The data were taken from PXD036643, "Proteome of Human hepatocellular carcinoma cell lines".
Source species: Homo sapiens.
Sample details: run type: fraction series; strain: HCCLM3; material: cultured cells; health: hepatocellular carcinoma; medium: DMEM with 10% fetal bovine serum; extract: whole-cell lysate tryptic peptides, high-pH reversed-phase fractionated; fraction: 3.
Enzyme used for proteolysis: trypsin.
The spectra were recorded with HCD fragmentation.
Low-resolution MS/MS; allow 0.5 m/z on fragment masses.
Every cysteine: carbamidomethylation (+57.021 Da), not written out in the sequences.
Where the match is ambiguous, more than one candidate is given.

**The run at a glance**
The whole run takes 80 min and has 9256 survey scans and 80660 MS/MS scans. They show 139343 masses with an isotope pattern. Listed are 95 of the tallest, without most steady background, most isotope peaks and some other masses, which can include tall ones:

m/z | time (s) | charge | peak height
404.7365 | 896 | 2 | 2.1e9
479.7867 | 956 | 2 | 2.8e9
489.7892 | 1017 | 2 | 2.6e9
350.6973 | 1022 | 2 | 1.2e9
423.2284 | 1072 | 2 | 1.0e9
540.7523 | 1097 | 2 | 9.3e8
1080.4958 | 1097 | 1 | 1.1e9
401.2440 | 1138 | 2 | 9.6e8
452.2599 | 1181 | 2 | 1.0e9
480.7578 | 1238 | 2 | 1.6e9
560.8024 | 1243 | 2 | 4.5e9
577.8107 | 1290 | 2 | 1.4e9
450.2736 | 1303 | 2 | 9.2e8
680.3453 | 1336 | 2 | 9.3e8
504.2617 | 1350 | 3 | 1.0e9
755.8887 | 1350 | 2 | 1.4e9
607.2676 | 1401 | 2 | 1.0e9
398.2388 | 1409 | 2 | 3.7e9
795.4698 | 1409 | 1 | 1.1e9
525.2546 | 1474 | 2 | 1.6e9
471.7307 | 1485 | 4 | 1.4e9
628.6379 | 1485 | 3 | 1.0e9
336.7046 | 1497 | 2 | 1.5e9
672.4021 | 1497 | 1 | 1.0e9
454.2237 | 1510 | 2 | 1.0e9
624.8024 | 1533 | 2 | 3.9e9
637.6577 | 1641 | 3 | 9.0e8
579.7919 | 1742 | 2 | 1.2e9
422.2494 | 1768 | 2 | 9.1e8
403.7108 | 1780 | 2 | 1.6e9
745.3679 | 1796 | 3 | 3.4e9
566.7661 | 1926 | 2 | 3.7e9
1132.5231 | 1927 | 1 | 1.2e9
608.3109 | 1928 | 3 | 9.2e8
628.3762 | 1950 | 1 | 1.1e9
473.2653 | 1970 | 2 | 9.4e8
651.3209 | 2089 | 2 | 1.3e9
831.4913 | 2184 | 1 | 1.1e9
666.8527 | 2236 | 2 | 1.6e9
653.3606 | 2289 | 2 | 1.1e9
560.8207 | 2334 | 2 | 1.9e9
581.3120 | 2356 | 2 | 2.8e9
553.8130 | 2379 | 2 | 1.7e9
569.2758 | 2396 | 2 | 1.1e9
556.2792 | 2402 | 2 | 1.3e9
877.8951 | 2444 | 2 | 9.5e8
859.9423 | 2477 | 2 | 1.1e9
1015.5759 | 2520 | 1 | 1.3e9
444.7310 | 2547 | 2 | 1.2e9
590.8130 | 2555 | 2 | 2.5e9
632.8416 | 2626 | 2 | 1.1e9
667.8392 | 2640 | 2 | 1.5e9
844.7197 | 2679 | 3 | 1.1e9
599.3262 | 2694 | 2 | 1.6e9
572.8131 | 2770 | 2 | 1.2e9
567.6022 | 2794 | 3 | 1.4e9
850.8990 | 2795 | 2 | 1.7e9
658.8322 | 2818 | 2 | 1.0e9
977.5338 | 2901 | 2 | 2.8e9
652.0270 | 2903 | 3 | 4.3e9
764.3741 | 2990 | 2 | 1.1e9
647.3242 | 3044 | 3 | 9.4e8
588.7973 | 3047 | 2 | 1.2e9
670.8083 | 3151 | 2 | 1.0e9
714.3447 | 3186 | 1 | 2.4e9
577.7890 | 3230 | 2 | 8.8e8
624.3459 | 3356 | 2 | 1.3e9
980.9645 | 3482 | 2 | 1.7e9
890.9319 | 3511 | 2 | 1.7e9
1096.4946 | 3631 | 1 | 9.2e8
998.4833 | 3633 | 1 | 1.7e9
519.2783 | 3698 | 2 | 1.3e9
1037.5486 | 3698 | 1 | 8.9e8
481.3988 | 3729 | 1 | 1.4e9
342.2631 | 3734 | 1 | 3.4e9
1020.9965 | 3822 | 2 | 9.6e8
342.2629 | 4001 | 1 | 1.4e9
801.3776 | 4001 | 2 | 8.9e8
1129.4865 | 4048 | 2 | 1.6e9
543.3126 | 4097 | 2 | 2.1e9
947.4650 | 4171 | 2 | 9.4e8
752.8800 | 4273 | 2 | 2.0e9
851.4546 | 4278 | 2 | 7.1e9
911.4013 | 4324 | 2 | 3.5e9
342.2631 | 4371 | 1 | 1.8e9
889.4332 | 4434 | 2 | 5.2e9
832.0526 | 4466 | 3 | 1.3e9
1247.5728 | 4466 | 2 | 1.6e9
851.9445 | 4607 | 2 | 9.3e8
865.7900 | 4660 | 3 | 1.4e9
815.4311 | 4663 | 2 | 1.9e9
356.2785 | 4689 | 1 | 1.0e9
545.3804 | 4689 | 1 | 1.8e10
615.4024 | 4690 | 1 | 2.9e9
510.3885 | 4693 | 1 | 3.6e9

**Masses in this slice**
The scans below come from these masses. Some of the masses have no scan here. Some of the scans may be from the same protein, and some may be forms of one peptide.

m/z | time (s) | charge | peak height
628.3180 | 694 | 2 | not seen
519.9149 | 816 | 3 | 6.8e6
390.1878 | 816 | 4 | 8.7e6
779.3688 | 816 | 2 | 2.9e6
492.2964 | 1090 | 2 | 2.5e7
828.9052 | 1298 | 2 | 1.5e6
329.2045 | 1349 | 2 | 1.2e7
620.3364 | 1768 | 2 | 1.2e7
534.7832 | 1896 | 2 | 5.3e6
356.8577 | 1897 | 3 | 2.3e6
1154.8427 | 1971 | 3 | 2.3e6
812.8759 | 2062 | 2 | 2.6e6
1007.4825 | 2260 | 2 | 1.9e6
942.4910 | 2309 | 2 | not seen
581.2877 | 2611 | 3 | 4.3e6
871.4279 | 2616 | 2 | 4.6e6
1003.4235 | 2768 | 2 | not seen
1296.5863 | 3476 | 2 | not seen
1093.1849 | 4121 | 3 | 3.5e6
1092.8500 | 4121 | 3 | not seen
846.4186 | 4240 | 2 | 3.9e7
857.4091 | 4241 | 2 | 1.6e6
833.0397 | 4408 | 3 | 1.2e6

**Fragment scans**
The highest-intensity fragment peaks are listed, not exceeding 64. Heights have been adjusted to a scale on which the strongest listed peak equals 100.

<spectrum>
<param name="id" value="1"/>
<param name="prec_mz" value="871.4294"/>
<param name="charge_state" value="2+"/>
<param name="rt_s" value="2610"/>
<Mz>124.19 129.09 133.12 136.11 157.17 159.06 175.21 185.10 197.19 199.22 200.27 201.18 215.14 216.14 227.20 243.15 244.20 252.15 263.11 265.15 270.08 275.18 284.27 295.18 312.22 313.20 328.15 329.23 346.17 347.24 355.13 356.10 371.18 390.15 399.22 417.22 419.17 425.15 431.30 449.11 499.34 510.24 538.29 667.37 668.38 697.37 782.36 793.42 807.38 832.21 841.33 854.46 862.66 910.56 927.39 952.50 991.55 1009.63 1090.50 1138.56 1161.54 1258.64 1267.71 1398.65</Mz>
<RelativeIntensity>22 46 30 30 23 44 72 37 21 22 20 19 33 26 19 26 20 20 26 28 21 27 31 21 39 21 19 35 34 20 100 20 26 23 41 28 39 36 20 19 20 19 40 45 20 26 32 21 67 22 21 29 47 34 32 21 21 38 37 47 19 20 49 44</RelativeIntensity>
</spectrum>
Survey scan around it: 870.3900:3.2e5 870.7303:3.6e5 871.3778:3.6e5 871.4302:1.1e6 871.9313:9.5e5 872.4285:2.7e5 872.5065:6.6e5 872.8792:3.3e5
Annotation:
y1 +R 175.21
y2 +H 312.22
y3 +I 425.15
y4 +L 538.29
y5 +E 667.37
y6 +D 782.36
y7 +Q 910.56
y8 +V 1009.63
y9 +E 1138.56
y10 +E 1267.71
y11 +M 1398.65
y13²⁺ +SQ 807.38
b7 832.21
y1-H2O 157.17
y2-NH3 295.18
y8-H2O 991.55
b2-NH3 199.22
parent-H2O²⁺ 862.66
y5+i 668.38
Shortlist:
  KSQMEEVQDELIHR, 0.99
Source protein: Epidermal growth factor receptor kinase substrate 8 (EPS8, Q12929)

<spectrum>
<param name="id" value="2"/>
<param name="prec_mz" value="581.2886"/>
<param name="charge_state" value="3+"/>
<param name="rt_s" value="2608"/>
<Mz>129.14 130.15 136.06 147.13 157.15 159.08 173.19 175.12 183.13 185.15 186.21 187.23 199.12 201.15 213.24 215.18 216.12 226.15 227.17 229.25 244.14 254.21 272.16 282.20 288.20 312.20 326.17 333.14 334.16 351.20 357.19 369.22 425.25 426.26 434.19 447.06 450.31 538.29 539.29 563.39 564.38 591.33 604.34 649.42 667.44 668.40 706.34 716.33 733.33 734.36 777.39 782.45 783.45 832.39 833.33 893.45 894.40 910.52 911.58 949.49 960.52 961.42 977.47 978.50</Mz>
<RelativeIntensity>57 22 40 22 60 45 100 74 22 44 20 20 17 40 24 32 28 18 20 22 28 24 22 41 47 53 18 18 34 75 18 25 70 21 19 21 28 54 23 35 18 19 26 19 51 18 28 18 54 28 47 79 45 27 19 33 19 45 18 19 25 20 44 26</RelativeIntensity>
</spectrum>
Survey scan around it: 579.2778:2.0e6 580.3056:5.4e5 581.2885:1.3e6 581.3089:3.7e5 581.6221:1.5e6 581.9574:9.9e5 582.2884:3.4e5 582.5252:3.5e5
Same neutral mass as scan 1, in a different charge state and at about the same time. Shared peaks include that scan's b7, y1, y2, y3, y5, y6 and y7.
Annotation:
y1 +R 175.12
y2 +H 312.20
y3 +I 425.25
y3²⁺ 213.24
y5 +EL 667.44
y6 +D 782.45
y7 +Q 910.52
b5 604.34
b6 +E 733.33
b7 +V 832.39
b8 +Q 960.52
y1-H2O 157.15
y5-H2O 649.42
b2-NH3 199.12
b3-H2O 326.17
y4 or b9²⁺ 538.29
b6-NH3 or b12²⁺ 716.33
y3+i 426.26
y5+i 668.40
b6+i 734.36
y6+i 783.45
y7+i 911.58
Shortlist:
  KSQMEEVQDELIHR, 0.99
Source protein: Epidermal growth factor receptor kinase substrate 8 (EPS8, Q12929)

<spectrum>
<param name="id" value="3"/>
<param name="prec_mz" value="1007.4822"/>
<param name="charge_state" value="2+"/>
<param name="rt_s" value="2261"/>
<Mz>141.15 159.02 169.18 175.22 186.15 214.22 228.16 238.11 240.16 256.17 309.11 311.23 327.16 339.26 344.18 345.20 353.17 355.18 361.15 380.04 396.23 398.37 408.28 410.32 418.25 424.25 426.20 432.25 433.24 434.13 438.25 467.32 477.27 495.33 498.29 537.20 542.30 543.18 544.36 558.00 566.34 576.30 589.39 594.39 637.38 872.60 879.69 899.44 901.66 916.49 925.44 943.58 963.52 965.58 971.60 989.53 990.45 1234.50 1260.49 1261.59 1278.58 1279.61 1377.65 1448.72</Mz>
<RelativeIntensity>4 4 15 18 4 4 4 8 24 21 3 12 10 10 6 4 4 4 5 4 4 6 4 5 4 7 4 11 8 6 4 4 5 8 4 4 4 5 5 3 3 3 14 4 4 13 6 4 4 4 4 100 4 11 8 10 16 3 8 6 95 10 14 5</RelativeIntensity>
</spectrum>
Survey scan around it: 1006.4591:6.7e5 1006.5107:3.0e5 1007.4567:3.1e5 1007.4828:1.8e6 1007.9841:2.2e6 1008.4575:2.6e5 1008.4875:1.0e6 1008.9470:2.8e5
Annotation:
y1 +R 175.22
y2 +W 361.15
y3 +G 418.25
y10 965.58
y13 +PSE 1278.58
y14 +V 1377.65
y15 +A 1448.72
b3 +AAP 240.16
b4 +A 311.23
b5 +S 398.37
b6 +P 495.33
b7 +A 566.34
b8 +A 637.38
y2-NH3 344.18
b6-H2O 477.27
a6 467.32
imm W 159.02
y13+i 1279.61
Shortlist:
  AAPASPAAVPSEGSGGSTTGWR, 0.98
Source protein: Major centromere autoantigen B (CENPB, P07199)

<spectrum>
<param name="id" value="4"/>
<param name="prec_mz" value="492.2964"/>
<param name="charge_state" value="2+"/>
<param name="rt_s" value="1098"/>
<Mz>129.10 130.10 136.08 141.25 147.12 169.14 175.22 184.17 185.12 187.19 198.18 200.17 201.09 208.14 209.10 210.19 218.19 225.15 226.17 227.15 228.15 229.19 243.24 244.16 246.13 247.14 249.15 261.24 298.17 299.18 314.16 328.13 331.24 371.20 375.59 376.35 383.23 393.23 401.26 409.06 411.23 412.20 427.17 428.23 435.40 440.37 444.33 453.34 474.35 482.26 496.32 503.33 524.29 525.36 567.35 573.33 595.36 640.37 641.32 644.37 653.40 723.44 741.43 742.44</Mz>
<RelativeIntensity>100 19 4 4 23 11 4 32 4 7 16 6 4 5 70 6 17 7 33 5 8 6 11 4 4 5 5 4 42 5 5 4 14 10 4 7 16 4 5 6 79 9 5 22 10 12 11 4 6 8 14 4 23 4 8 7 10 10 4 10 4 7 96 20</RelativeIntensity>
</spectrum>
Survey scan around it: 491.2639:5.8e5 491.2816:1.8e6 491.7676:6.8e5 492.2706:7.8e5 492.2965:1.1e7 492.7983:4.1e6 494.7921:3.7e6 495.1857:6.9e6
Annotation:
y1 +K 147.12
y2 +A 218.19
y3 +I 331.24
y4 +L 444.33
y5 +E 573.33
y6 +A 644.37
y7 +P 741.43
y7²⁺ 371.20
y8²⁺ +K 435.40
b2 +NK 243.24
b4 +PA 411.23
b6 +EL 653.40
y1-H2O 129.10
y2-H2O 200.17
y7-H2O 723.44
b2-H2O 225.15
b2-NH3 226.17
b4-H2O 393.23
a4 383.23
b4+i 412.20
y7+i 742.44
Shortlist:
  NKPAELIAK, 0.99
Source protein: Cullin-4B (CUL4B, Q13620) (or a close relative)

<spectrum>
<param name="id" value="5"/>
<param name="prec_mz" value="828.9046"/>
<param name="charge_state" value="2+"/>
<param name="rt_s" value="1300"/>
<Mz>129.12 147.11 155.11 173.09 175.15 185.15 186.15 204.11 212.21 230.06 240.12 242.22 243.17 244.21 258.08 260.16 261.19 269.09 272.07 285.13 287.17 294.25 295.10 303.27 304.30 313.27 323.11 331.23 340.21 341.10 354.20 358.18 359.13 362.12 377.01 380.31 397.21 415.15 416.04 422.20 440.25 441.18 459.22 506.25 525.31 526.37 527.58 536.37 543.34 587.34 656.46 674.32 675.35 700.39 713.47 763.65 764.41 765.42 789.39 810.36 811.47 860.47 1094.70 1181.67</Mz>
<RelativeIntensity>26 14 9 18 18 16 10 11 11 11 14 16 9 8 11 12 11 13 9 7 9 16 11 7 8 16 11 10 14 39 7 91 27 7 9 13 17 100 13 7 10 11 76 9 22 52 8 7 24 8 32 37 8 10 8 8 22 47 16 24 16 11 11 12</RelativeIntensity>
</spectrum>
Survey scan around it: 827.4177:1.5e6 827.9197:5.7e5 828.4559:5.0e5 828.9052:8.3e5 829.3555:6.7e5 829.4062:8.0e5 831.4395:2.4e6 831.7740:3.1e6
Annotation:
y4 362.12
y5 +P 459.22
y6 +K 587.34
y7 +S 674.32
y8 +N[Deamidated] 789.39
y9 +A 860.47
y12 +SSF 1181.67
b2 +SS 175.15
b4 +TT 377.01
y1-H2O 129.12
y3-H2O 287.17
y5-H2O 441.18
b3-H2O 258.08
y1 or a2 147.11
y7+i 675.35
Shortlist:
  SSTTVSSFAN[Deamidated]SKPGSAK, 0.99
Source protein: Cullin-4B (CUL4B, Q13620)

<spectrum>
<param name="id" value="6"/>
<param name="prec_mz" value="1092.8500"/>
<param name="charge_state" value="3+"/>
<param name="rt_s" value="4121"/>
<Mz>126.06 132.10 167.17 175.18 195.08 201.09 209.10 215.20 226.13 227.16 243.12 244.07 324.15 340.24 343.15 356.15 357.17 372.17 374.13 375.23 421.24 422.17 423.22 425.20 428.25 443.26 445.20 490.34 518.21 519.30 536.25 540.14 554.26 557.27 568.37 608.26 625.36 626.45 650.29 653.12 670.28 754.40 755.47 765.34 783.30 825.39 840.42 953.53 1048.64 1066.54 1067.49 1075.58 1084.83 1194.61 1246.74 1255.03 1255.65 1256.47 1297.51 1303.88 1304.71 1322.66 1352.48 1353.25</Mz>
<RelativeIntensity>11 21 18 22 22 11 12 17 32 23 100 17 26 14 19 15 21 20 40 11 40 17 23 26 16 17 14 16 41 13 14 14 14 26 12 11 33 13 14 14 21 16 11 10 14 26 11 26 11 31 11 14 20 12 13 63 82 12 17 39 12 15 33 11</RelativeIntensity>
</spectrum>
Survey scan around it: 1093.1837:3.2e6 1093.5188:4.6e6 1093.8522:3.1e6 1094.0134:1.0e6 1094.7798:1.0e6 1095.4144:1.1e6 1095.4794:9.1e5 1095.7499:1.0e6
Annotation:
y1 +R 175.18
y3 +HL 425.20
y4 +E 554.26
y5 +A 625.36
y6 +E 754.40
y7 +A 825.39
y8 +Q 953.53
y9 +L 1066.54
y10 +Q 1194.61
y11 +Q 1322.66
y14²⁺ +EVE 840.42
y23²⁺ 1255.03
y24²⁺ +P 1303.88
y25²⁺ +P 1352.48
b2 +NQ 243.12
b3 +M 374.13
b4 +A 445.20
y4-H2O 536.25
b2-NH3 226.13
b3-H2O 356.15
b3-NH3 357.17
b4-NH3 428.25
b5-NH3 557.27
a2 215.20
b3+i 375.23
y5+i 626.45
y9+i 1067.49
Shortlist:
  NQMAEPPPPEPPAGPSEVEQQLQAEAEHLR, 0.99
Source protein: Golgin subfamily A member 2 (GOLGA2, Q08379)

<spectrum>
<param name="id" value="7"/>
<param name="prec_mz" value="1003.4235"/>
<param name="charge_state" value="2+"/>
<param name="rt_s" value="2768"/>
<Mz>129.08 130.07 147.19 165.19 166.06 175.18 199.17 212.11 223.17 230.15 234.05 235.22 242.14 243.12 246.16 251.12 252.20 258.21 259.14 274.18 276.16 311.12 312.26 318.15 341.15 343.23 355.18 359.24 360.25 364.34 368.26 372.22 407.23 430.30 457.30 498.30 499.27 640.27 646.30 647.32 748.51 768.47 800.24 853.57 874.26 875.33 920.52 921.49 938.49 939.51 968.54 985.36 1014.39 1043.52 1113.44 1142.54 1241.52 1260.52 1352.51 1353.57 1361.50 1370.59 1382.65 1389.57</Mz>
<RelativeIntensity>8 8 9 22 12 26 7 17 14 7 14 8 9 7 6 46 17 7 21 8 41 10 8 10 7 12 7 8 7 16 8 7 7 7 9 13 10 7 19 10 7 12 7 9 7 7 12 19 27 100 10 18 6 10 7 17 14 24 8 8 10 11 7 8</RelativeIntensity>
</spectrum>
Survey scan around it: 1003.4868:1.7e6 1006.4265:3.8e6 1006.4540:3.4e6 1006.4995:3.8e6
Annotation:
y1 +K 147.19
y2 +V 246.16
y3 +N 360.25
y4 +P 457.30
y6 +E[Cation:Na]C 768.47
y8 +CD 1043.52
y9 +V 1142.54
y10 +V 1241.52
y11 +E 1370.59
y13²⁺ +TQ 800.24
b2 +FQ 276.16
b3 +M 407.23
b11 1389.57
y1-H2O 129.08
y3-NH3 343.23
y11-H2O 1352.51
y11-NH3 1353.57
b2-H2O 258.21
b2-NH3 259.14
b6-NH3 748.51
Shortlist:
  FQMTQEVVCDECPNVK and a sodium ion in place of a proton (+21.982 Da), position not fixed by the fragments, 0.90
Source protein: DnaJ homolog subfamily B member 11 (DNAJB11, Q9UBS4)

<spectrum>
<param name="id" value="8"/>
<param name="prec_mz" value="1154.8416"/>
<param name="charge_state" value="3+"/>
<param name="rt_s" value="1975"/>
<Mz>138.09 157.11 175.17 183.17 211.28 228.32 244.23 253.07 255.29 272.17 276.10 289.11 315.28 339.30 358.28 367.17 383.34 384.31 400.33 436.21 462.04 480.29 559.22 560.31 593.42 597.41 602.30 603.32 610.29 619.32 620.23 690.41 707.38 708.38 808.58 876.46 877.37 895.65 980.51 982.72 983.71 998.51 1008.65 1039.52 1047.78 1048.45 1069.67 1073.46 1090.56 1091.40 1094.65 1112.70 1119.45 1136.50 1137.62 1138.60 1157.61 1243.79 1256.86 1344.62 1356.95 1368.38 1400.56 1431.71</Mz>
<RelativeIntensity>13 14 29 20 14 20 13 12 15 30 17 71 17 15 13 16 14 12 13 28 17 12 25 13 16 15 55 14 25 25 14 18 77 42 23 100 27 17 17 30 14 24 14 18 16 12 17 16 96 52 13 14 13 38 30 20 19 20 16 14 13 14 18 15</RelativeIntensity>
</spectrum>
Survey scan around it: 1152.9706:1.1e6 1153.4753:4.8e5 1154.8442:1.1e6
Annotation:
y1 +R 175.17
y2 +P 272.17
y3 +Q 400.33
y5 +PL 610.29
y6 +P 707.38
y7 +T 808.58
y8 +S 895.65
y9 +S 982.72
y10 +S 1069.67
y12 +SS 1243.79
y13 +T 1344.62
y14 +S 1431.71
y19²⁺ 1047.78
y25²⁺ 1356.95
y26²⁺ +S 1400.56
b2 +LN 228.32
b3 +S 315.28
y1-H2O 157.11
y2-NH3 255.29
y3-NH3 383.34
y5-NH3 593.42
y6-NH3 690.41
b2-NH3 211.28
b6-NH3 559.22
y6+i 708.38
y9+i 983.71
Shortlist:
  LNSSSSSSSNSSNEREDFDSTSSSSSTPPLQPR with an M+1 precursor, 0.80
Source protein: Cullin-4B (CUL4B, Q13620), if the peptide is right

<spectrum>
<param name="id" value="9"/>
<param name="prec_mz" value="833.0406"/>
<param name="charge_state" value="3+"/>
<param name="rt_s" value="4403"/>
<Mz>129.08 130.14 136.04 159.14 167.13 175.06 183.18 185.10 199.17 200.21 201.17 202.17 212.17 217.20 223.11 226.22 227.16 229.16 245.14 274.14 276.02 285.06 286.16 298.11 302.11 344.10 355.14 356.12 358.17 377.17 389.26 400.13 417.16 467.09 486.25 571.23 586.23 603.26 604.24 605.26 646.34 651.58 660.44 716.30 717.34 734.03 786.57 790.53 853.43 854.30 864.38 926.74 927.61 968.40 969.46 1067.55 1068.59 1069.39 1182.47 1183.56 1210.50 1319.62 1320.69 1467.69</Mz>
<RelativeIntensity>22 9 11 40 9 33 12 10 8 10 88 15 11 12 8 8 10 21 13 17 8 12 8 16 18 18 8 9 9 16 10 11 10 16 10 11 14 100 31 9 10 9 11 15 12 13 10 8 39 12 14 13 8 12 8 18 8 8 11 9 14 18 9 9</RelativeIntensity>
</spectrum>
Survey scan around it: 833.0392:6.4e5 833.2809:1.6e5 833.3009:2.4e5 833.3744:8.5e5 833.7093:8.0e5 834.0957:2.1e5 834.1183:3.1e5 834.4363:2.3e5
Annotation:
y1 +R 175.06
y3 +SD 377.17
y5 +PE 603.26
y5²⁺ 302.11
y6 +I 716.30
y7 +H 853.43
y8 +D 968.40
y9 +V 1067.55
y10 +D 1182.47
y11 +H 1319.62
y11²⁺ 660.44
y12²⁺ +F 734.03
y13²⁺ +I 790.53
b2 +DL 229.16
b3 +D 344.10
y5-NH3 586.23
a2 201.17
imm W 159.14
y5+i 604.24
y7+i 854.30
y8+i 969.46
y9+i 1068.59
y10+i 1183.56
y11+i 1320.69
Shortlist:
  DLDWDCLIFHDVDHIPESDR, 0.99
Source protein: Beta-1,4-galactosyltransferase 5 (B4GALT5, O43286)

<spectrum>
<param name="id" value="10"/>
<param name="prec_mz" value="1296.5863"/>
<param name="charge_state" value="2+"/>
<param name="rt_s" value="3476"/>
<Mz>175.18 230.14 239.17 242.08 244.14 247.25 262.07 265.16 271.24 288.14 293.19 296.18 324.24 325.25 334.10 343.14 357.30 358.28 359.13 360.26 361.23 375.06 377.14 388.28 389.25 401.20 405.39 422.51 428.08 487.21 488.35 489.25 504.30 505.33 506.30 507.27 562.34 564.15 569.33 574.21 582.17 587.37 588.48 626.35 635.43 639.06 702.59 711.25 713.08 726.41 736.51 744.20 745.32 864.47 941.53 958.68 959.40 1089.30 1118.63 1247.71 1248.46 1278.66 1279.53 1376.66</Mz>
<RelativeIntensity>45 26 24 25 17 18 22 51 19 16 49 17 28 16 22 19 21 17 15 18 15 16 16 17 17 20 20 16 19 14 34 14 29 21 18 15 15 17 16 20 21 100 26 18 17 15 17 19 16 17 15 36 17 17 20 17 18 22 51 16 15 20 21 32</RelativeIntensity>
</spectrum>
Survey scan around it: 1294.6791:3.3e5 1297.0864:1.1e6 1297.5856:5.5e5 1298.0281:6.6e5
Annotation:
y1 +R 175.18
y2 +L 288.14
y3 +L 401.20
y4 +S 488.35
y5 +V 587.37
y6 +D 702.59
y8 +QQ 958.68
y9 +C 1118.63
y10 +E 1247.71
y11 +E 1376.66
b2 +EY 293.19
b5 +LQT 635.43
y2-NH3 271.24
b3-H2O 388.28
a2 265.16
y8-NH3 or b7-NH3 941.53
y4+i 489.25
y5+i 588.48
Shortlist:
  EYLQTHWEEEECQQDVSLLR, 0.99
Source protein: Enolase-phosphatase E1 (ENOPH1, Q9UHY7)

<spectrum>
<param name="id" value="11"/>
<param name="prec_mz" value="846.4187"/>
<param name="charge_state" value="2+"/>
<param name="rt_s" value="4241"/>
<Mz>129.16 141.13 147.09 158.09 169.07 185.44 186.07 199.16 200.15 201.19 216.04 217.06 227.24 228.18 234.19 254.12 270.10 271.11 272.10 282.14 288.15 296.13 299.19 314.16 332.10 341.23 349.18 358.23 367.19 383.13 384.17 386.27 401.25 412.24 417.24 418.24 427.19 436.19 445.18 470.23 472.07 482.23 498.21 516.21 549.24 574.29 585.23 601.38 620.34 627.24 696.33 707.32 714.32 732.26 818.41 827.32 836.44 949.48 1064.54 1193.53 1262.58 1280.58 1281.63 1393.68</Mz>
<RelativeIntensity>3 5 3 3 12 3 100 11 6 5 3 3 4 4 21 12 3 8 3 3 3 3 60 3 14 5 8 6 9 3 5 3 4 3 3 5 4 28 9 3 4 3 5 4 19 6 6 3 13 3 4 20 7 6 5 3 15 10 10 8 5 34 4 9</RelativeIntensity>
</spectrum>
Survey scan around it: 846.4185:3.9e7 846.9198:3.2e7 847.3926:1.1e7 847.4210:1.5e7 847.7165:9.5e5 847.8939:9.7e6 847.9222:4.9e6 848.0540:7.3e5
Annotation:
y1 +K 147.09
y2 +S 234.19
y3 +D 349.18
y4 +S 436.19
y5 +I 549.24
y6 +A 620.34
y7 +S 707.32
y8 +E 836.44
y9 +I 949.48
y10 +D 1064.54
y11 +E 1193.53
y12 +S 1280.58
y13 +I 1393.68
b2 +AN 186.07
b3 +L 299.19
b4 +I 412.24
y1-H2O 129.16
y2-H2O 216.04
y3-NH3 332.10
y4-H2O 418.24
y8-H2O 818.41
y12-H2O 1262.58
b2-NH3 169.07
b3-NH3 282.14
b5-NH3 482.23
a2 158.09
a3 271.11
a4 384.17
y12+i 1281.63
Shortlist:
  ANLISEDIESAISDSK, 0.99
Source protein: Epidermal growth factor receptor kinase substrate 8 (EPS8, Q12929)

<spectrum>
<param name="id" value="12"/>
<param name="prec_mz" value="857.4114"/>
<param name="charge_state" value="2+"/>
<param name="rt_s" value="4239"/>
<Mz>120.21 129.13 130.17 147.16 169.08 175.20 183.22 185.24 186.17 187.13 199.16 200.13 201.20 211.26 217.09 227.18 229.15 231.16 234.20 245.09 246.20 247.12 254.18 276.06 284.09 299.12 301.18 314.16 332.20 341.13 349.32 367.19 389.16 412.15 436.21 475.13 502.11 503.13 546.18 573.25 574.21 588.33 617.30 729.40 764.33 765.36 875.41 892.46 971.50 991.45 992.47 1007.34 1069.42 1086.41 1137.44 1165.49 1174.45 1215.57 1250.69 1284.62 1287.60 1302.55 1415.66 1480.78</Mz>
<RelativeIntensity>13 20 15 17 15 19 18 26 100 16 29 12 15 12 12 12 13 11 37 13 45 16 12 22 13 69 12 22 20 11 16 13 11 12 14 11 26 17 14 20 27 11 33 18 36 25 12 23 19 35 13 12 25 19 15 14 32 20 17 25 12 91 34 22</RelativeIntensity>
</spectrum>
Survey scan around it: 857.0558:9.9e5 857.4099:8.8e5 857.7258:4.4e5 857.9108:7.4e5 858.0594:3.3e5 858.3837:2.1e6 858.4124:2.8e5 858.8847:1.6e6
Relative to scan 11, the neutral mass is about 21.99 Da heavier. Recurring here: that scan's b2, b3, b4, y1, y2, y3 and y4. Shifted by that mass: that scan's y10 to 1086.41, y11 to 1215.57, y12 to 1302.55, y13 to 1415.66.
Annotation:
y1 +K 147.16
y2 +S 234.20
y3 +D 349.32
y4 +S 436.21
y10 1086.41
y11 +E 1215.57
y12 +S 1302.55
y13 +I 1415.66
b2 +AN 186.17
b3 +L 299.12
b4 +I 412.15
b7 +SED[Cation:Na] 765.36
b9 +IE 1007.34
b11 +SA 1165.49
b14 +ISD 1480.78
y1-H2O 129.13
y2-NH3 217.09
y3-NH3 332.20
y12-H2O 1284.62
b2-NH3 169.08
a12 1250.69
Shortlist:
  ANLISEDIESAISDSK plus a sodium ion in place of a proton (+21.982 Da), site not determined, 0.90
Source protein: Epidermal growth factor receptor kinase substrate 8 (EPS8, Q12929)

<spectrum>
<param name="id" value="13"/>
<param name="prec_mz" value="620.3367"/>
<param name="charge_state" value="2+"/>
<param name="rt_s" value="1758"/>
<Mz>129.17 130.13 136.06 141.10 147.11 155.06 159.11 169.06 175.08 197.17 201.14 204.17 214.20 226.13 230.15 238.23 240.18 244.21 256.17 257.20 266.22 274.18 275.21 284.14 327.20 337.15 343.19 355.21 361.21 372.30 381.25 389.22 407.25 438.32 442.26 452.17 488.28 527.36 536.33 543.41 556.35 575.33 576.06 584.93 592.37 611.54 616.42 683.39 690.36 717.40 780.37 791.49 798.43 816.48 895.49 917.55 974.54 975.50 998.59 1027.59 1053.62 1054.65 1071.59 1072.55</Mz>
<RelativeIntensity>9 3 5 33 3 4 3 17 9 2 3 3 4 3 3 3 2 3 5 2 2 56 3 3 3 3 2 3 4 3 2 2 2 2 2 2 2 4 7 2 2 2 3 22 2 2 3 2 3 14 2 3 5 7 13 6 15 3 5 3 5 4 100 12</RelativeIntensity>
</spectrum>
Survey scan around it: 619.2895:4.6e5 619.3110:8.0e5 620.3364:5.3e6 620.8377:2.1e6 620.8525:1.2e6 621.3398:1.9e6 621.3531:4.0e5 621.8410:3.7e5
Annotation:
y1 +R 175.08
y2 +V 274.18
y3 +D 389.22
y4 +V 488.28
y5 +Q 616.42
y6 +T 717.40
y7 +V 816.48
y8 +T 917.55
y9 +G 974.54
y10 +P 1071.59
y10²⁺ 536.33
y11²⁺ +P 584.93
b2 +AP 169.06
b3 +P 266.22
y2-H2O 256.17
y7-H2O 798.43
y10-H2O 1053.62
a2 141.10
a3 238.23
y9+i 975.50
y10+i 1072.55
Shortlist:
  APPGTVTQVDVR, 0.99
Source protein: Epidermal growth factor receptor kinase substrate 8 (EPS8, Q12929)

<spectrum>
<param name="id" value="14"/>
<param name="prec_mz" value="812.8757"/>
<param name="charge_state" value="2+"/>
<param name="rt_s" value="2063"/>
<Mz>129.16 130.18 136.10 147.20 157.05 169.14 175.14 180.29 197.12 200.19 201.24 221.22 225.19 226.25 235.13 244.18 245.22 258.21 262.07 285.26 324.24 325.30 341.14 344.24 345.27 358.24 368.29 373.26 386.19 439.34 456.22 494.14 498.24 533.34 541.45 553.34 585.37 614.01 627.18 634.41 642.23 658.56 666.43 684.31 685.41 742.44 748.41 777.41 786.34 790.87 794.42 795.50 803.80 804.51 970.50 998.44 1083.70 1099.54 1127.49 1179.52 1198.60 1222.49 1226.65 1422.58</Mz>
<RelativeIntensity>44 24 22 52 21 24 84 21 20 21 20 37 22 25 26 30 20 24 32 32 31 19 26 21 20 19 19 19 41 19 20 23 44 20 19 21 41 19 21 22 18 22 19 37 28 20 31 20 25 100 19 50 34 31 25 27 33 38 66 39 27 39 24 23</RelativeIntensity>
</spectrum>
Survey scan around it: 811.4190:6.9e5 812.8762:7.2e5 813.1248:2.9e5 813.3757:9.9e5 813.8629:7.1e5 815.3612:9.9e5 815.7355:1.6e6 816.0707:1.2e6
Annotation:
y1 +R 175.14
y2 +S 262.07
y4 +VH 498.24
y5 +E 627.18
y7²⁺ +VE[Cation:Na] 439.34
b3 +TFH 386.19
b4 +F 533.34
b6 +NT 748.41
b8 +VE[Cation:Na] 998.44
b9 +E 1127.49
b10 +V 1226.65
b10²⁺ 614.01
y1-H2O 157.05
y2-H2O 244.18
b3-H2O 368.29
a2 221.22
a3 358.24
a10 1198.60
parent-H2O²⁺ 803.80
Shortlist:
  TFHFNTVEEVHSR and a sodium ion in place of a proton (+21.982 Da), position not fixed by the fragments, 0.90
Source protein: Leukocyte elastase inhibitor (SERPINB1, P30740)

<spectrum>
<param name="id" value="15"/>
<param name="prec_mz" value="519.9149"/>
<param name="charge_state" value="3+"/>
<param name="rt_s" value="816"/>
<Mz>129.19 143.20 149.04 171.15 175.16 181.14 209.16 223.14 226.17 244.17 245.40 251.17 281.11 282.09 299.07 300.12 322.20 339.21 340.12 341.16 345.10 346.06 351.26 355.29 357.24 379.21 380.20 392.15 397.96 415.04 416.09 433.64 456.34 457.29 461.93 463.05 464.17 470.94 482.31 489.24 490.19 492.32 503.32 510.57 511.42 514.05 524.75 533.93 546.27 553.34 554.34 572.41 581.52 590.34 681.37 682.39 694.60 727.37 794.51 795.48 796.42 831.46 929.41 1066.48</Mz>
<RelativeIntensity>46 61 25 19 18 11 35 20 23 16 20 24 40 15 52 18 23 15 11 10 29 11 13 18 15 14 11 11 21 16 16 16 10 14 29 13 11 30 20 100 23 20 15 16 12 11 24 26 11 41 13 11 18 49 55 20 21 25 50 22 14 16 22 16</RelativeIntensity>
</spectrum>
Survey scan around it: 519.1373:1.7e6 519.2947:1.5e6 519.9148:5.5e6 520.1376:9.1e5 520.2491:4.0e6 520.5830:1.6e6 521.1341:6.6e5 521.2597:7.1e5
Annotation:
y1 +R 175.16
y3 +CG 392.15
y4 +P 489.24
y5 +T 590.34
y6 +H 727.37
y8 +SD 929.41
y9 +H 1066.48
y9²⁺ 533.93
y12²⁺ +AHL 694.60
b2 +GI 171.15
b4 +AH 379.21
b5 +L 492.32
b8 +HSD 831.46
a2 143.20
parent-H2O³⁺ 514.05
y4+i 490.19
Shortlist:
  GIAHLHSDHTPCGR, 0.99
Source protein: TGF-beta receptor type-2 (TGFBR2, P37173)

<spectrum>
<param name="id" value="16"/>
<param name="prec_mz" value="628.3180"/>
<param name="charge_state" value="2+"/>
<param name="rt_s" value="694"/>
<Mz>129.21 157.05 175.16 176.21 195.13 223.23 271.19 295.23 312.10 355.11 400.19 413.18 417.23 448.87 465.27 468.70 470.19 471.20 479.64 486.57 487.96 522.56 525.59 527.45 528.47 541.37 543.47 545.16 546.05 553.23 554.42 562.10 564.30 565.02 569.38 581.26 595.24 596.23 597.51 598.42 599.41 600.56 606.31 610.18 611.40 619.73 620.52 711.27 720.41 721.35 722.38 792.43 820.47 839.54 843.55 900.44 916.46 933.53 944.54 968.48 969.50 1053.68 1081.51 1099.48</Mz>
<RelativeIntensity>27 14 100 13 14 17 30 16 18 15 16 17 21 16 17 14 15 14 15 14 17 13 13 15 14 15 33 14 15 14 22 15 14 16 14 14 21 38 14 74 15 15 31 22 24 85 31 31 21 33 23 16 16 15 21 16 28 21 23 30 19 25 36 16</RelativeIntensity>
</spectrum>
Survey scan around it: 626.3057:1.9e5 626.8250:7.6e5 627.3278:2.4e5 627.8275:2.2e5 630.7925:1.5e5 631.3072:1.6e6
Annotation:
y1 +R 175.16
y2 +H 312.10
y3 +T 413.18
y4 +Q 541.37
y5 +G 598.42
y6 +I 711.27
y7 +Q 839.54
y8 +E 968.48
b3 +MRE 417.23
b4 +Q 545.16
b7 +IGQ 843.55
b8 +T 944.54
b9 +H 1081.51
y1-H2O 157.05
y2-NH3 295.23
b2-NH3 271.19
b3-NH3 400.19
parent-H2O²⁺ 619.73
y5+i 599.41
y8+i 969.50
Shortlist:
  MREQIGQTHR, 0.98
Source protein: Mediator of RNA polymerase II transcription subunit 25 (MED25, Q71SY5)

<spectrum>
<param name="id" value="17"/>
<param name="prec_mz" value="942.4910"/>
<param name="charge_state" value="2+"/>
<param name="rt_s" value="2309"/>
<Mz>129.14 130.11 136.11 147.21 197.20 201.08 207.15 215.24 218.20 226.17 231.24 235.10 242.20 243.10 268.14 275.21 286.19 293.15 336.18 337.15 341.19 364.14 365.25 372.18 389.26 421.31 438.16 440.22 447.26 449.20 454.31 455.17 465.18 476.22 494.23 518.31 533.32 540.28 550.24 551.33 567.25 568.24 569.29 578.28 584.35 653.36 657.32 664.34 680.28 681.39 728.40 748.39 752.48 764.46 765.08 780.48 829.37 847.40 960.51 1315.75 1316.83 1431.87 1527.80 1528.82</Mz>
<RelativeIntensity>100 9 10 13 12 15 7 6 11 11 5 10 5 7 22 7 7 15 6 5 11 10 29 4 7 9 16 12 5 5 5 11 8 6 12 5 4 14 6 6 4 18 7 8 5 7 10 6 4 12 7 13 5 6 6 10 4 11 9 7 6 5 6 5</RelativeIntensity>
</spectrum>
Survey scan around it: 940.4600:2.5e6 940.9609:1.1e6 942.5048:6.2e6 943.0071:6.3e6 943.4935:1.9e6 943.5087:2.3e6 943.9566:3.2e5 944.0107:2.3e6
Annotation:
y1 +K 147.21
y8 960.51
y11 +EIL 1315.75
b2 +QP 226.17
b3 +D 341.19
b4 +V 440.22
b5 +E 569.29
y1-H2O 129.14
y2-NH3 293.15
y6-NH3 728.40
b6-H2O 680.28
b6-NH3 681.39
imm Y 136.11
y11+i 1316.83
Shortlist:
  QPDVEEILSKGQHLYK, 0.90
Source protein: Dystrophin (DMD, P11532)

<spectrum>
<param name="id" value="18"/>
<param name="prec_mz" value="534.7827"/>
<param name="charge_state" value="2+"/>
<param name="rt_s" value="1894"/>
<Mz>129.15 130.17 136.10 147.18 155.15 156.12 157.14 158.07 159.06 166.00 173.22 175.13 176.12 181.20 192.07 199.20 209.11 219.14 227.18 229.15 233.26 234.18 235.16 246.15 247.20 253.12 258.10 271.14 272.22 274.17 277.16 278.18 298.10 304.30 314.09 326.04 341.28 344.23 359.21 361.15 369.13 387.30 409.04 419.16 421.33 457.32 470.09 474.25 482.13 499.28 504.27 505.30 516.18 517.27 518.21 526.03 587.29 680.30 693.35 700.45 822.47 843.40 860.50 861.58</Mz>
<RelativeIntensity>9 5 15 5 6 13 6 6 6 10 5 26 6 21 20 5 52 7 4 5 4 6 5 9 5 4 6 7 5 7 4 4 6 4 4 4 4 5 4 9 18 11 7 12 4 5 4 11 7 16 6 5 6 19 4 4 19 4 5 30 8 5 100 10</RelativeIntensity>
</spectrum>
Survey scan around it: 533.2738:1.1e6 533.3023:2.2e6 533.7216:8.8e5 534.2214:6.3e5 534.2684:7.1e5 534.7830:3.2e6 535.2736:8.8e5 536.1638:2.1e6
Annotation:
y1 +R 175.13
y2 +E 304.30
y3 +G 361.15
y4 +L 474.25
y5 +L 587.29
y6 +L 700.45
y7 +C 860.50
y8²⁺ +H 499.28
b2 +AH 209.11
b3 +C 369.13
b4 +L 482.13
y3-NH3 344.23
y4-NH3 457.32
y7-NH3 843.40
b2-NH3 192.07
a2 181.20
y7+i 861.58
Shortlist:
  AHCLLLGER, 0.99
Source protein: Nicotinate-nucleotide pyrophosphorylase [carboxylating] (QPRT, Q15274)

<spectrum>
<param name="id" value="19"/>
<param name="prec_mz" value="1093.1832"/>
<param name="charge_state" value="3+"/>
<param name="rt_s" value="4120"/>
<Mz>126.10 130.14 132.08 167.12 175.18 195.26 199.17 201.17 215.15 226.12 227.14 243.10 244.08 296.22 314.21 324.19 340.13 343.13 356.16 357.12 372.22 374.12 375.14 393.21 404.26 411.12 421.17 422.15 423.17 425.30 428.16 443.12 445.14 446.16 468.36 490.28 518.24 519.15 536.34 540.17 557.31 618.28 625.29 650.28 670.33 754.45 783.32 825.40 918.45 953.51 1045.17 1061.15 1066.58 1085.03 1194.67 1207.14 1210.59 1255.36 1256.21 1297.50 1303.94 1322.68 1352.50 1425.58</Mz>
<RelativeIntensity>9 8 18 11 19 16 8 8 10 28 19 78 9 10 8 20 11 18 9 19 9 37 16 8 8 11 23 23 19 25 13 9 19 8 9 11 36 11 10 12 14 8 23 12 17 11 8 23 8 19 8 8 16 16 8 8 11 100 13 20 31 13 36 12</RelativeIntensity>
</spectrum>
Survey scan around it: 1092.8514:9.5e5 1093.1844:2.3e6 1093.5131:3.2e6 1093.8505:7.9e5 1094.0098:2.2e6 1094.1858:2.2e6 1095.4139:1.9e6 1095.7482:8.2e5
Annotation:
y1 +R 175.18
y3 +HL 425.30
y5 +AE 625.29
y6 +E 754.45
y7 +A 825.40
y8 +Q 953.51
y9 +L 1066.58
y10 +Q 1194.67
y22²⁺ 1207.14
y23²⁺ +P 1255.36
y24²⁺ +P 1303.94
y25²⁺ +P 1352.50
b2 +NQ 243.10
b3 +M 374.12
b4 +A 445.14
y4-H2O 536.34
y7-H2O²⁺ 404.26
y20-H2O²⁺ 1085.03
b2-NH3 226.12
b3-H2O 356.16
b3-NH3 357.12
b4-NH3 428.16
a2 215.15
Shortlist:
  NQMAEPPPPEPPAGPSEVEQ[Deamidated]QLQAEAEHLR, 0.20
  N[Deamidated]QMAEPPPPEPPAGPSEVEQQLQAEAEHLR, 0.10
Same sequence; the site is what is uncertain.
Source protein: Golgin subfamily A member 2 (GOLGA2, Q08379), if the peptide is right

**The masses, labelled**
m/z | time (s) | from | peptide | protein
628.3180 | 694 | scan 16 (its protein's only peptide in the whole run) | MREQIGQTHR | MED25 (rests on one peptide)
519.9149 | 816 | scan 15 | GIAHLHSDHTPCGR | TGFBR2
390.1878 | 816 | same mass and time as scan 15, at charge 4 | GIAHLHSDHTPCGR | TGFBR2
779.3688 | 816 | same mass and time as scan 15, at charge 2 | GIAHLHSDHTPCGR | TGFBR2
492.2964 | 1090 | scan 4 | NKPAELIAK | CUL4B (or a close relative)
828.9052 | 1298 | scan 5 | SSTTVSSFAN[Deamidated]SKPGSAK | CUL4B
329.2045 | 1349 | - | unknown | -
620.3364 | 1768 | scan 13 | APPGTVTQVDVR | EPS8
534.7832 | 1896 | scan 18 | AHCLLLGER | QPRT
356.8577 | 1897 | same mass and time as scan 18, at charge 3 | AHCLLLGER | QPRT
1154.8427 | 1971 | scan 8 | LNSSSSSSSNSSNEREDFDSTSSSSSTPPLQPR with an M+1 precursor (uncertain) | CUL4B, if the peptide is right
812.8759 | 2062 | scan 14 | TFHFNTVEEVHSR with a sodium ion in place of a proton (+21.982 Da); the site is not settled | SERPINB1
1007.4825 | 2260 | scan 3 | AAPASPAAVPSEGSGGSTTGWR | CENPB
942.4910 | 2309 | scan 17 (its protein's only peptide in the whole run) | QPDVEEILSKGQHLYK | DMD (rests on one peptide)
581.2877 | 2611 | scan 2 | KSQMEEVQDELIHR | EPS8
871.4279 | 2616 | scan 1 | KSQMEEVQDELIHR | EPS8
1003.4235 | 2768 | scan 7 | FQMTQEVVCDECPNVK plus a sodium ion in place of a proton (+21.982 Da), site not determined | DNAJB11
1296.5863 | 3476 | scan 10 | EYLQTHWEEEECQQDVSLLR | ENOPH1
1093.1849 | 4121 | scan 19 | NQMAEPPPPEPPAGPSEVEQ[Deamidated]QLQAEAEHLR (only a guess) | GOLGA2, if the peptide is right
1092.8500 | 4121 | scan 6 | NQMAEPPPPEPPAGPSEVEQQLQAEAEHLR | GOLGA2
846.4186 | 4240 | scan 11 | ANLISEDIESAISDSK | EPS8
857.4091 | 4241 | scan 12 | ANLISEDIESAISDSK, carrying a sodium ion in place of a proton (+21.982 Da) at an undetermined site | EPS8
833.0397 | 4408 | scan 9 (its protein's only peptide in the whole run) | DLDWDCLIFHDVDHIPESDR | B4GALT5 (rests on one peptide)

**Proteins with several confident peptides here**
- Scans 1, 2, 11, 12 and 13: 3 peptides of Epidermal growth factor receptor kinase substrate 8 (EPS8, Q12929). These scans cover residues 173-188, 219-230 and 684-697 of its 822 residues.
- Scans 4 and 5: 2 peptides of Cullin-4B (CUL4B, Q13620). These scans cover residues 179-195 and 557-565 of its 913 residues. 1 of the peptides could also come from a close relative. Scan 8 may belong here too.